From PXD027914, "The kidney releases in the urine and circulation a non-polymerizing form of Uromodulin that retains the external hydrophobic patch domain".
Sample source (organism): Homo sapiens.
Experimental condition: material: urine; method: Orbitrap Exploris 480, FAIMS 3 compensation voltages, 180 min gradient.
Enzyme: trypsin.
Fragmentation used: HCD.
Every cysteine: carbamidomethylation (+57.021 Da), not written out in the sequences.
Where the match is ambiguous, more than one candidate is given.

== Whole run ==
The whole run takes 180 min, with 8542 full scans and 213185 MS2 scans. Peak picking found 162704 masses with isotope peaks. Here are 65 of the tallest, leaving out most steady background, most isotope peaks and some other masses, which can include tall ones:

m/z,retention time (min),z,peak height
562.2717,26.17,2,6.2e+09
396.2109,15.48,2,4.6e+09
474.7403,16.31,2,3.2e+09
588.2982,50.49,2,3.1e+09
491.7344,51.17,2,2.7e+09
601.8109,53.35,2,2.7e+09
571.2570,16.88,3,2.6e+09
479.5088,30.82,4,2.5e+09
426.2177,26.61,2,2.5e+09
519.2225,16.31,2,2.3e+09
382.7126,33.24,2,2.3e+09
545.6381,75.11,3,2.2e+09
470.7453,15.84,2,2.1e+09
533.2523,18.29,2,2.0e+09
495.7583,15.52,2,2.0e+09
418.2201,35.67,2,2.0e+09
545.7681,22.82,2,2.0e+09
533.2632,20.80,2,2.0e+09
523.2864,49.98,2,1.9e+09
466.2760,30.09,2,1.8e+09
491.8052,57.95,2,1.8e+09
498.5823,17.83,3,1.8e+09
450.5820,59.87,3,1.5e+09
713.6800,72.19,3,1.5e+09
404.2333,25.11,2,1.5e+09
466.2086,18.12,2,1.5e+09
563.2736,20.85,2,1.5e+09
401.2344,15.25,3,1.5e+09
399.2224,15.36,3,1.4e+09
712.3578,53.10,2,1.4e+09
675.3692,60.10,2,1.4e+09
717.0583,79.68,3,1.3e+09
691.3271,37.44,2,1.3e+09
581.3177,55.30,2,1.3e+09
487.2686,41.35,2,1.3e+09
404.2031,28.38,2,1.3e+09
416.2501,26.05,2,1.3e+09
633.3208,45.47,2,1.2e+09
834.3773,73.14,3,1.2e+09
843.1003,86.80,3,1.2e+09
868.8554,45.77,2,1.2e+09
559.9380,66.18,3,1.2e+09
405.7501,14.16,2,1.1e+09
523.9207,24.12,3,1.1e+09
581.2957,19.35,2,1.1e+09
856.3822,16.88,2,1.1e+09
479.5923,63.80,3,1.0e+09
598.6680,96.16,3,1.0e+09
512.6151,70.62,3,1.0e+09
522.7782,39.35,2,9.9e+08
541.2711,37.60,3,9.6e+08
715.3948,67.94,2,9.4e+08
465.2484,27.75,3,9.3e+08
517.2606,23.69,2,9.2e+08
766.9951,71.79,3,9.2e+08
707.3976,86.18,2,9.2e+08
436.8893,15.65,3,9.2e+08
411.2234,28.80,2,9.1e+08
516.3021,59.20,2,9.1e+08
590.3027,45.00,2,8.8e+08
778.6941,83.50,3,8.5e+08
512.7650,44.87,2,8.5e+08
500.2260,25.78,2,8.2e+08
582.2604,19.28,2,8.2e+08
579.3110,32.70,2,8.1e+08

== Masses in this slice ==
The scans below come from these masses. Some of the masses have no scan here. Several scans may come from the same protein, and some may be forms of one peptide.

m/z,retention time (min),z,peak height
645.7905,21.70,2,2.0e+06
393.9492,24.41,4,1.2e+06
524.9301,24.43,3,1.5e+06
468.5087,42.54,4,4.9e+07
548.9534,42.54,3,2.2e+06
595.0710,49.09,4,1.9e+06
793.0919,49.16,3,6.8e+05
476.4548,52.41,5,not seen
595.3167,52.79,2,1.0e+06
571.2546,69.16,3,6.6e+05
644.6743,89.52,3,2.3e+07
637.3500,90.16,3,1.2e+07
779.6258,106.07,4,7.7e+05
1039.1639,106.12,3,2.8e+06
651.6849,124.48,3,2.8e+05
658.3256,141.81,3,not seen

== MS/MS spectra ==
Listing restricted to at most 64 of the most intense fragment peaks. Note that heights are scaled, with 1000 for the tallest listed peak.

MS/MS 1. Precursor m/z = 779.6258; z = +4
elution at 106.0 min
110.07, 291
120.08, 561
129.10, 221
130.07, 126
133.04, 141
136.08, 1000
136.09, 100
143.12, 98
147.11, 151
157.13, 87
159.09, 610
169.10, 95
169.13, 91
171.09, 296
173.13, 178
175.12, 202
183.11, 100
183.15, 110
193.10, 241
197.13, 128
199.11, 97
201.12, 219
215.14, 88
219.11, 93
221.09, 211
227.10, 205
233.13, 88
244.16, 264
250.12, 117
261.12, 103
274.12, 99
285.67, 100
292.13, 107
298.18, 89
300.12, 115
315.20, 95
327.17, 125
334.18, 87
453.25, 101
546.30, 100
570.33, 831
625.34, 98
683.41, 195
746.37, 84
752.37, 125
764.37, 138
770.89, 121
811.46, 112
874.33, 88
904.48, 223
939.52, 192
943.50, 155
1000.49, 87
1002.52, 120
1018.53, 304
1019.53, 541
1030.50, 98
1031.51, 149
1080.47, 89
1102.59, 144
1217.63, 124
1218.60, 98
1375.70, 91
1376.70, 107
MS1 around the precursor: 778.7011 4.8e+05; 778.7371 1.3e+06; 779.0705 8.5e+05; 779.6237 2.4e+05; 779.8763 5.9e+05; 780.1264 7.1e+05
Potential peptides:
1) VTISCSGSSSNIGNNYVSWYQQLPGTAPK | 90%
Interpreted peaks: 136.08: imm Y | 570.33: y6 | 159.09: imm W | 1018.53: y18^2+ | 244.16: y2 | 129.10: y1-18 | 201.12: b2 | 683.41: y7 | 939.52: y9 | 173.13: a2 | 147.11: y1 | 1102.59: y10 | 133.04: imm C(cam) | 197.13: internal-TI-18 | 811.46: y8 | 1376.70: y12 iso1 | 292.13: internal-YQ | 183.11: b2-18 | 285.67: y6^2+ | 274.12: internal-SW | 169.10: internal-AP | 315.20: y3 | 1375.70: y12 | 1080.47: b11 | 298.18: y3-17 | 215.14: internal-TI

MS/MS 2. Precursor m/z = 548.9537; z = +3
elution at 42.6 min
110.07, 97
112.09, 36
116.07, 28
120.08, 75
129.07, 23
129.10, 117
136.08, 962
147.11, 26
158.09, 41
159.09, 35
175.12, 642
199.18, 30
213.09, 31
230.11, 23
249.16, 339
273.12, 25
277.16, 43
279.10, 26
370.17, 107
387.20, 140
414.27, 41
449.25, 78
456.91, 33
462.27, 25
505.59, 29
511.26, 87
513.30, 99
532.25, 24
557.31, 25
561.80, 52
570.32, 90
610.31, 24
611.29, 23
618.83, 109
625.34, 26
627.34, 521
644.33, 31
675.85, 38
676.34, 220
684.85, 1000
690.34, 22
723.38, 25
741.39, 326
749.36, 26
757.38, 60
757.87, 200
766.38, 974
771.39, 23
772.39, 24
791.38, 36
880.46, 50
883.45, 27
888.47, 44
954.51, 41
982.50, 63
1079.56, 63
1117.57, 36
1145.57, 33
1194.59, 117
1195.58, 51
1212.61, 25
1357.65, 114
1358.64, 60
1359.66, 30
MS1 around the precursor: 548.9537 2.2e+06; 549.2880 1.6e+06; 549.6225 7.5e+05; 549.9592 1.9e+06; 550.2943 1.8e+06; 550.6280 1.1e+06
Potential peptides:
1) IYDNNKRPSGIPDR | 99%
Interpreted peaks: 684.85: y12^2+ | 766.38: y13^2+ | 136.08: imm Y | 175.12: y1 | 627.34: y11^2+ | 249.16: a2 | 741.39: y7 | 676.34: y12-17^2+ | 757.87: y13-17^2+ | 387.20: y3 | 618.83: y11-17^2+ | 370.17: y3-17 | 513.30: y9^2+ | 570.32: y10^2+ | 511.26: y13^3+ | 449.25: y8^2+ | 757.38: y13-18^2+ | 561.80: y10-17^2+ | 880.46: y8-17 | 277.16: b2 | 158.09: y1-17 | 675.85: y12-18^2+ | 1117.57: a10 | 112.09: imm R-17 | 1145.57: b10 | 456.91: y12^3+ | 213.09: internal-PD | 644.33: y6 | 279.10: internal-YD | 723.38: y7-18 | 557.31: y5 | 273.12: y2-17

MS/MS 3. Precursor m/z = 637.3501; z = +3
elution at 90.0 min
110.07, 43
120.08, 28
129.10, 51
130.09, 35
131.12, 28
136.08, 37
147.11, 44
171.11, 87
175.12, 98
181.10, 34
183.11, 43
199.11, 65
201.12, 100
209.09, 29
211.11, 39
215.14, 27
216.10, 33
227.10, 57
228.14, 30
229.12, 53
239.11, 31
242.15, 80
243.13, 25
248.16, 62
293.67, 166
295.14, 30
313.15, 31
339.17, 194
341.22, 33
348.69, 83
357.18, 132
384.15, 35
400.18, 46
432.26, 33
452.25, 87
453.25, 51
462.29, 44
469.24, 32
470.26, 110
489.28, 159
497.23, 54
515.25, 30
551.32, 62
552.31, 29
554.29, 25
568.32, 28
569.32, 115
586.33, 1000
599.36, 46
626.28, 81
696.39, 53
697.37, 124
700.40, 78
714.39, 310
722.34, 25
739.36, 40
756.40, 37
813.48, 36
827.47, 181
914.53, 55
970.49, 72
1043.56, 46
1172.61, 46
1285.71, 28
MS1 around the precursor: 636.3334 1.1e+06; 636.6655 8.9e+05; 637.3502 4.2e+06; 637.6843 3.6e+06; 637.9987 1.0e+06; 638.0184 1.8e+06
Potential peptides:
1) EVQLVETGGGLIQPGGSLR | 99%
Interpreted peaks: 586.33: y6 | 714.39: y7 | 339.17: b3-18 | 827.47: y8 | 293.67: y6^2+ | 489.28: y5 | 357.18: b3 | 697.37: y7-17 | 470.26: b4 | 201.12: a2 | 175.12: y1 | 171.11: internal-GL | 452.25: b4-18 | 348.69: y7-18^2+ | 242.15: internal-QL | 970.49: b10 | 551.32: b5-18 | 229.12: b2 | 696.39: y7-18 | 211.11: b2-18 | 432.26: y4 | 341.22: internal-VQL | 216.10: internal-TGG | 228.14: internal-VQ | 568.32: y6-18

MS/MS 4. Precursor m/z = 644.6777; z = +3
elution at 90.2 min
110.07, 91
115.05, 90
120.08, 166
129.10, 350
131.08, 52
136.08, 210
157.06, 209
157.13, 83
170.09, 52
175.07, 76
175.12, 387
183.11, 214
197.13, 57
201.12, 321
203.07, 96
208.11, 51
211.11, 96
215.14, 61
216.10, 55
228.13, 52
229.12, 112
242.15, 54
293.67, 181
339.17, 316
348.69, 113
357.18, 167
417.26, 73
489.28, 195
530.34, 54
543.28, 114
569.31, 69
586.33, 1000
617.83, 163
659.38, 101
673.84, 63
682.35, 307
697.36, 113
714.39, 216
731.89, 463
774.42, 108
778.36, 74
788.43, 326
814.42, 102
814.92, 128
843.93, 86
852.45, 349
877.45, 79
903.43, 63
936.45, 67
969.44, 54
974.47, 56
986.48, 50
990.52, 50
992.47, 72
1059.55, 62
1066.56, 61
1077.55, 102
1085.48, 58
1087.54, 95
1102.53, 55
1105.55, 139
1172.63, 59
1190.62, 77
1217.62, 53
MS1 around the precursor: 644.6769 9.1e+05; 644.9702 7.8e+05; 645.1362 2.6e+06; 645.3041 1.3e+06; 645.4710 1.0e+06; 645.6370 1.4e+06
Compared with scan 3, this peptide measures about 21.98 Da heavier. Recurring here: scan 3's b2, b3, y1, y5, y6, y6^2+ and y7. Shifted by that mass: that scan's b10 to 992.47.
Potential peptides:
1) EVQLVETGGGLIQPGGSLR with a sodium ion in place of a proton (+21.982 Da); the site is not settled | 90%
Interpreted peaks: 586.33: y6 | 731.89: y15^2+ | 175.12: y1 | 852.45: y17^2+ | 788.43: y16^2+ | 201.12: a2 | 339.17: b3-18 | 682.35: y14^2+ | 714.39: y7 | 489.28: y5 | 293.67: y6^2+ | 357.18: b3 | 1105.55: b11 | 697.36: y7-17 | 348.69: y7-18^2+ | 229.12: b2 | 1077.55: a11 | 211.11: b2-18 | 1087.54: b11-18 | 115.05: internal-GG | 992.47: b10 | 569.31: y6-17 | 673.84: y14-17^2+ | 216.10: internal-TGG | 242.15: internal-QL | 228.13: internal-VQ

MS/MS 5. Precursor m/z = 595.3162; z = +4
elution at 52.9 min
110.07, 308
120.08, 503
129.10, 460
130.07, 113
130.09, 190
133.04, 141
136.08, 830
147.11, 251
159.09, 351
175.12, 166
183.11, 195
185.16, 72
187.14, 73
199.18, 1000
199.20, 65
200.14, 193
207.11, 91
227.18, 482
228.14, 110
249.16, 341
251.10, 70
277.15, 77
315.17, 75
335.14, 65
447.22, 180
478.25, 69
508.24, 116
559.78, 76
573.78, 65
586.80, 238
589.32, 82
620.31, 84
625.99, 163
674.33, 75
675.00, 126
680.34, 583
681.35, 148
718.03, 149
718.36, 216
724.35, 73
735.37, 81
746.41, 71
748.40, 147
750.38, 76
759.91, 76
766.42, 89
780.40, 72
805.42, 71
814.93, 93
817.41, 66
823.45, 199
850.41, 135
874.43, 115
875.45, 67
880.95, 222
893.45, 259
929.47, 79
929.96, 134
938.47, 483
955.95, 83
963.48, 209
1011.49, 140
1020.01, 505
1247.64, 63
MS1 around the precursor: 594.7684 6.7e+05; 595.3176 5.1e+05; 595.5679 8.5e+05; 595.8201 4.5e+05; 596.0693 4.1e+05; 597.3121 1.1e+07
Potential peptides:
1) LLIYDN[Deamidated]NKRPSGIPDRFSGSK | 75%
2) LLIYDNN[Deamidated]KRPSGIPDRFSGSK | 15%
Too few site-determining ions to place the modification firmly.
Interpreted peaks (first sequence): 199.18: a2 | 136.08: imm Y | 680.34: y18^3+ | 1020.01: y18^2+ | 120.08: imm F | 938.47: y17^2+ | 227.18: b2 | 129.10: y1-18 | 249.16: internal-IY-28 | 893.45: y8 | 147.11: y1 | 880.95: y16^2+ | 718.36: y19^3+ iso1 | 823.45: y15^2+ | 130.09: y1-17 | 447.22: y8^2+ | 625.99: y17^3+ | 718.03: y19^3+ | 1011.49: y18-17^2+ | 929.96: y17-17^2+ | 508.24: y5-17 | 814.93: y15-17^2+ | 766.42: y14^2+ | 929.47: y17-18^2+ | 277.15: internal-IY | 875.45: y8-18 | 1247.64: y12

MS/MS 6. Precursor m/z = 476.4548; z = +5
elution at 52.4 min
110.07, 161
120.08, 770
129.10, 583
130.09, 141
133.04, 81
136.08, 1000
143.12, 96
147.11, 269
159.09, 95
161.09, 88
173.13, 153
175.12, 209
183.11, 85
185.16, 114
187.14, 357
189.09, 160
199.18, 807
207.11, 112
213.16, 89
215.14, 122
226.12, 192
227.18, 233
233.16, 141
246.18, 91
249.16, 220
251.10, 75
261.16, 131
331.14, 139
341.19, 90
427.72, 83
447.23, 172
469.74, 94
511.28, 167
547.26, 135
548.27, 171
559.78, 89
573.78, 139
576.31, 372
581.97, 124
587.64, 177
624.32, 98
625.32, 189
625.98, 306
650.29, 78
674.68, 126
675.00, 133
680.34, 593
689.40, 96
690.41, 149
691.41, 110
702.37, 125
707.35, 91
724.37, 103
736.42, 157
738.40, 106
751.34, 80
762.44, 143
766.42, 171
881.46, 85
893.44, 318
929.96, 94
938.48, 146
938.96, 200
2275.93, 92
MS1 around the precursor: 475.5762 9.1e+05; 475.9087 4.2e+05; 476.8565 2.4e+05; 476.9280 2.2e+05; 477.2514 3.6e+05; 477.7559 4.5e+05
Potential peptides:
1) LLIYDN[Deamidated]NKRPSGIPDRFSGSK | 50%
2) LLIYDNN[Deamidated]KRPSGIPDRFSGSK | 45%
Too few site-determining ions to place the modification firmly.
Interpreted peaks (first sequence): 136.08: imm Y | 199.18: a2 | 120.08: imm F | 680.34: y18^3+ | 129.10: y1-18 | 893.44: y8 | 625.98: y17^3+ | 147.11: y1 | 227.18: b2 | 587.64: y16^3+ | 447.23: y8^2+ | 766.42: y14^2+ | 511.28: y14^3+ | 938.48: y17^2+ | 130.09: y1-17 | 702.37: y13^2+ | 624.32: y12^2+ | 929.96: y17-17^2+ | 341.19: y6^2+

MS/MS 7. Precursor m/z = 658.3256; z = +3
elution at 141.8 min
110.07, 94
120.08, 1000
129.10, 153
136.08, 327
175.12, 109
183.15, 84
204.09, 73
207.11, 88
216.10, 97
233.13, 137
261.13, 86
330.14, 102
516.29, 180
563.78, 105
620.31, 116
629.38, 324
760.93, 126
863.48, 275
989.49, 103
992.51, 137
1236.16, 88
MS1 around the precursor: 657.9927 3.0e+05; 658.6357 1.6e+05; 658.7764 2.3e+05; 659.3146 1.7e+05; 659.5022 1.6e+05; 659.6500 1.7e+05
Potential peptides: unidentified

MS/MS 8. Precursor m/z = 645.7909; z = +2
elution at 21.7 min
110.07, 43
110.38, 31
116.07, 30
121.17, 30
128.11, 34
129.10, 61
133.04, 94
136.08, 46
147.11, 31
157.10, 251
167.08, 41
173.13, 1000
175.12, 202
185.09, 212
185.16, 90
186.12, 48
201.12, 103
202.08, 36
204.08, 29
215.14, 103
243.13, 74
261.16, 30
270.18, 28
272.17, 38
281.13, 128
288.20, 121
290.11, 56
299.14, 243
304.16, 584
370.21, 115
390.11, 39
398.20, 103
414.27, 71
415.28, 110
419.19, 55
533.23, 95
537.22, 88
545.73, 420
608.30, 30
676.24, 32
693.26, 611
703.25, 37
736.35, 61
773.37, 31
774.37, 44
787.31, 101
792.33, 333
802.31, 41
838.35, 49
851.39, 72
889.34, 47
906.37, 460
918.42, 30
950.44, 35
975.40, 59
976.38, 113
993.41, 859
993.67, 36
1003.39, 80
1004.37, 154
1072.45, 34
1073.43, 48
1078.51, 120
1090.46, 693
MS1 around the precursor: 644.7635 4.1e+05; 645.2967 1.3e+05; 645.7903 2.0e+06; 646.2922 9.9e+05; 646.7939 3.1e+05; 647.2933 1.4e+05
Potential peptides:
1) SLPSNVCNDER | 99%
Interpreted peaks: 173.13: a2 | 993.41: y8 | 1090.46: y9 | 693.26: y5 | 304.16: y2 | 906.37: y7 | 545.73: y9^2+ | 792.33: y6 | 157.10: internal-PS-28 | 299.14: internal-PSN | 185.09: internal-PS | 175.12: y1 | 281.13: internal-PSN-18 | 976.38: y8-17 | 201.12: b2 | 398.20: internal-PSNV | 533.23: y4 | 133.04: imm C(cam) | 537.22: y9-17^2+ | 419.19: y3 | 1073.43: y9-17 | 889.34: y7-17 | 167.08: internal-PS-18 | 390.11: internal-CND | 202.08: internal-SN | 1072.45: y9-18 | 676.24: y5-17 | 270.18: a3

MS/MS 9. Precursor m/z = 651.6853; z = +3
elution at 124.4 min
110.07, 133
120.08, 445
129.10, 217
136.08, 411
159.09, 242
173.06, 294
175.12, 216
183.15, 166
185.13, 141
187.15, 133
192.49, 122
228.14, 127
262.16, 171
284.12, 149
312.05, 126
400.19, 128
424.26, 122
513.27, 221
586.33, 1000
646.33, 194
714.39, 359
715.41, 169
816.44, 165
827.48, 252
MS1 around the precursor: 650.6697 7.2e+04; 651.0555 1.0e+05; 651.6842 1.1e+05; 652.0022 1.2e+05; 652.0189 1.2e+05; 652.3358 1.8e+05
Potential peptides:
1) [Carbamyl]-EVQLVETGGGLIQPGGSLR | 40%
Interpreted peaks: 586.33: y6 | 714.39: y7 | 173.06: b1 | 827.48: y8 | 513.27: b4 | 175.12: y1 | 400.19: b3 | 228.14: internal-VQ

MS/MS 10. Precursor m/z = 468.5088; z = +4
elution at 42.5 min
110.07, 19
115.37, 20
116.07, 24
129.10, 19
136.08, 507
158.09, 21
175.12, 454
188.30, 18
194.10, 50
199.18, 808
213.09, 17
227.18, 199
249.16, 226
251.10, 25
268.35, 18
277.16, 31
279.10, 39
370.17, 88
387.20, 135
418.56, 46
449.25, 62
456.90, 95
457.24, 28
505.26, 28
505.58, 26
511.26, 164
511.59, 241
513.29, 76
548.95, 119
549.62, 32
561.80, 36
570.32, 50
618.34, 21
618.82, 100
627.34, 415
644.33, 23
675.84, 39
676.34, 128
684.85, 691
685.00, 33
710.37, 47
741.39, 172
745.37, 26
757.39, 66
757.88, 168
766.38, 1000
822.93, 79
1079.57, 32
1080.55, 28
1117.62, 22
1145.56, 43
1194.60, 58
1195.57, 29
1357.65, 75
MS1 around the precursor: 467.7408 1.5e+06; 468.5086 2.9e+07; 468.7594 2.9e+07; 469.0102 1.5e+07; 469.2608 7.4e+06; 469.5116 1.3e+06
Compared with scan 2, this peptide measures about 226.17 Da heavier. The two peak together, so the shorter may have broken off the longer in the ion source. Recurring here: scan 2's y8^2+, y9^2+, y10^2+, y11^2+, y12^2+, y12^3+, y13^2+ and y13^3+.
Potential peptides:
1) LLIYDNNKRPSGIPDR | 99%
Interpreted peaks: 766.38: y13^2+ | 199.18: a2 | 684.85: y12^2+ | 136.08: imm Y | 175.12: y1 | 627.34: y11^2+ | 511.59: y13^3+ iso1 | 227.18: b2 | 741.39: y7 | 757.88: y13-17^2+ | 511.26: y13^3+ | 387.20: y3 | 676.34: y12-17^2+ | 548.95: y14^3+ | 618.82: y11-17^2+ | 456.90: y12^3+ | 370.17: y3-17 | 822.93: y14^2+ | 513.29: y9^2+ | 757.39: y13-18^2+ | 449.25: y8^2+ | 570.32: y10^2+ | 194.10: y3^2+ | 418.56: y11^3+ | 279.10: internal-YD | 675.84: y12-18^2+ | 561.80: y10-17^2+ | 251.10: internal-YD-28 | 618.34: y11-18^2+ | 158.09: y1-17 | 213.09: internal-PD

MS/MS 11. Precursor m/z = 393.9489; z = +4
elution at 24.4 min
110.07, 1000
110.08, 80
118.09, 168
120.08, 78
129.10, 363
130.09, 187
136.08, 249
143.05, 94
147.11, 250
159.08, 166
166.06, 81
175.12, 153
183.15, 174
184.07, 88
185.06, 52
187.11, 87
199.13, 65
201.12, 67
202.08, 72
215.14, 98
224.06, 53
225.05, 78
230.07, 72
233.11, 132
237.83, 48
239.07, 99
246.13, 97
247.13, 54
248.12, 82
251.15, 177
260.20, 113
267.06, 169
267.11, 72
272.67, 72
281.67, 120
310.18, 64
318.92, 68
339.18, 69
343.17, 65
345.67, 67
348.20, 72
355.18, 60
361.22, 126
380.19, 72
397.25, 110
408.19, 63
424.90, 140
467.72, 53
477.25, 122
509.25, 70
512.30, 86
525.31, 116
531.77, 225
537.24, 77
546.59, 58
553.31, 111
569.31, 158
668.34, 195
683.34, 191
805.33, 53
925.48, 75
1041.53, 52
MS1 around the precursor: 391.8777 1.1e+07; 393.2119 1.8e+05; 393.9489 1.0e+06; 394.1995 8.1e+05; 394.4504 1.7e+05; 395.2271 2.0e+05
Potential peptides:
1) NDAPLHEINGDHLK | 99%
Interpreted peaks: 110.07: imm H | 129.10: y1-18 | 147.11: y1 | 531.77: y9^2+ | 683.34: y6 | 130.09: y1-17 | 569.31: y5 | 424.90: y11^3+ | 477.25: internal-PLHE | 260.20: y2 | 397.25: y3 | 925.48: y8 | 380.19: internal-LHE | 202.08: a2 | 230.07: b2 | 318.92: y11^4+ | 199.13: y3^2+

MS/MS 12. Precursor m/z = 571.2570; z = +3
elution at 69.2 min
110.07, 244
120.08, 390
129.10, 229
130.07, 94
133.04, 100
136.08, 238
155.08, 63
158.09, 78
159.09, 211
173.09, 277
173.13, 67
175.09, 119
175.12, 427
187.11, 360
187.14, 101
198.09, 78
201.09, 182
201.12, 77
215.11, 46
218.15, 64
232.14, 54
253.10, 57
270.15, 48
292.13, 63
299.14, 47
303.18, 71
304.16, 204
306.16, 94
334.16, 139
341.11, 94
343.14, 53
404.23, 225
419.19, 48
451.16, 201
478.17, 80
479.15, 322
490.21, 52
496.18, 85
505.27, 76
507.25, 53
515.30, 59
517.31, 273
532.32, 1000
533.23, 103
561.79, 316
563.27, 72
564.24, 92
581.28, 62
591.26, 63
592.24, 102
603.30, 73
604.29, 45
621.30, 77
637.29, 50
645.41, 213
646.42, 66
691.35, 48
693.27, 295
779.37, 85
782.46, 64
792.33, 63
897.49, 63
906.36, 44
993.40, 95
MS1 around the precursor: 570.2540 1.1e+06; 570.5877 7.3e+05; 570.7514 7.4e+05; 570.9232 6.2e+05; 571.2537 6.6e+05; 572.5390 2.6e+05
Potential peptides:
1) FWSSLPSNVCNDER picked at isotope +1 | 99%
Interpreted peaks: 175.12: y1 | 120.08: imm F | 693.27: y5 | 159.09: imm W | 304.16: y2 | 334.16: b2 | 533.23: y4 | 133.04: imm C(cam) | 993.40: y8 | 306.16: a2 | 158.09: y1-17 | 621.30: b5 | 603.30: b5-18 | 792.33: y6 | 490.21: b4-18 | 419.19: y3 | 299.14: internal-PSN | 906.36: y7

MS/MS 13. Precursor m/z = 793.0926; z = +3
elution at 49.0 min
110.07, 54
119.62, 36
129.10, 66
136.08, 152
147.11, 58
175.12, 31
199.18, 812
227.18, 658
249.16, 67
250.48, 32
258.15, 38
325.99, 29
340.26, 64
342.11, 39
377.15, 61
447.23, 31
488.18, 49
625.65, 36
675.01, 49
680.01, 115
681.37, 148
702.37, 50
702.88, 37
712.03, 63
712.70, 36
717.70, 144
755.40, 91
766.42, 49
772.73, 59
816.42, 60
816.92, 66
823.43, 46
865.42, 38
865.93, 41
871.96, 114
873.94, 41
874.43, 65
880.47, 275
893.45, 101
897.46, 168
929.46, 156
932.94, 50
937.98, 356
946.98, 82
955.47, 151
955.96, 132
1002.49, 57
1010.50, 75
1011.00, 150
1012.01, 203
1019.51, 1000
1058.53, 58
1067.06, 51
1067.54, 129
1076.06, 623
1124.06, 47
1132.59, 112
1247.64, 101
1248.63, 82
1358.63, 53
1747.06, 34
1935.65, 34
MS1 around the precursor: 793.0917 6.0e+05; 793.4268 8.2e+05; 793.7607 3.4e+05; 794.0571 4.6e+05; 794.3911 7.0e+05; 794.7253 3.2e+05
Against scan 10, the neutral mass is about 506.25 Da heavier. Recurring here: scan 10's b2. Shifted by that mass, divided by the ion's charge: scan 10's y1 to 681.37 (y6 here), y3 to 893.45 (y8 here), y3^2+ to 447.23 (y8^2+ here), y7 to 1247.64 (y12 here), y8^2+ to 702.37 (y13^2+ here).
Potential peptides:
1) LLIYDNNKRPSGIPDRFSGSK | 99%
Interpreted peaks: 1019.51: y18^2+ | 199.18: a2 | 227.18: b2 | 1076.06: y19^2+ | 937.98: y17^2+ | 880.47: y16^2+ | 929.46: y17-17^2+ | 136.08: imm Y | 1011.00: y18-17^2+ | 681.37: y6 | 1067.54: y19-17^2+ | 680.01: y18^3+ | 871.96: y16-17^2+ | 1132.59: y20^2+ | 1247.64: y12 | 893.45: y8 | 755.40: y20^3+ | 1010.50: y18-18^2+ | 129.10: y1-18 | 340.26: b3 | 147.11: y1 | 1067.06: y19-18^2+ | 702.37: y13^2+ | 766.42: y14^2+ | 258.15: internal-SGI | 447.23: y8^2+

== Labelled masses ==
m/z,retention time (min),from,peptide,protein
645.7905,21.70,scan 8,SLPSNVCNDER,GPC4
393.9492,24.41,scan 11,NDAPLHEINGDHLK,GPC4
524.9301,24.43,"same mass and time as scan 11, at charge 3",NDAPLHEINGDHLK,GPC4
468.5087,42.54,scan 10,LLIYDNNKRPSGIPDR,IGLV1-51
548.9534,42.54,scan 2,IYDNNKRPSGIPDR,IGLV1-51
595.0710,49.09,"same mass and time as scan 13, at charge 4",LLIYDNNKRPSGIPDRFSGSK,IGLV1-51
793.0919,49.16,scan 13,LLIYDNNKRPSGIPDRFSGSK,IGLV1-51
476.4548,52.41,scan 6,LLIYDN[Deamidated]NKRPSGIPDRFSGSK (site uncertain),IGLV1-51
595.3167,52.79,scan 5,LLIYDN[Deamidated]NKRPSGIPDRFSGSK (site uncertain),IGLV1-51
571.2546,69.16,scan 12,FWSSLPSNVCNDER picked at isotope +1,GPC4
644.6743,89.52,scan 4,"EVQLVETGGGLIQPGGSLR and a sodium ion in place of a proton (+21.982 Da), position not fixed by the fragments",Immunoglobulin alpha-2 heavy chain (P0DOX2) (or a close relative)
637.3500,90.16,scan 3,EVQLVETGGGLIQPGGSLR,Immunoglobulin alpha-2 heavy chain (P0DOX2) (or a close relative)
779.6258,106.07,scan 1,VTISCSGSSSNIGNNYVSWYQQLPGTAPK,IGLV1-51
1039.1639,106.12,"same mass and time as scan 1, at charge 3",VTISCSGSSSNIGNNYVSWYQQLPGTAPK,IGLV1-51
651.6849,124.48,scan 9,[Carbamyl]-EVQLVETGGGLIQPGGSLR (only a guess),"Immunoglobulin alpha-2 heavy chain (P0DOX2) (or a close relative), if the peptide is right"
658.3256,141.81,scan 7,no label,-

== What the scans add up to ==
- Scans 1, 2, 5, 6, 10 and 13: 4 peptides of Immunoglobulin lambda variable 1-51 (IGLV1-51, P01701). These scans cover residues 37-86 of its 117 residues.
- Scans 8, 11 and 12: 3 peptides of Glypican-4 (GPC4, O75487). These scans cover residues 45-58 and 399-412 of its 556 residues.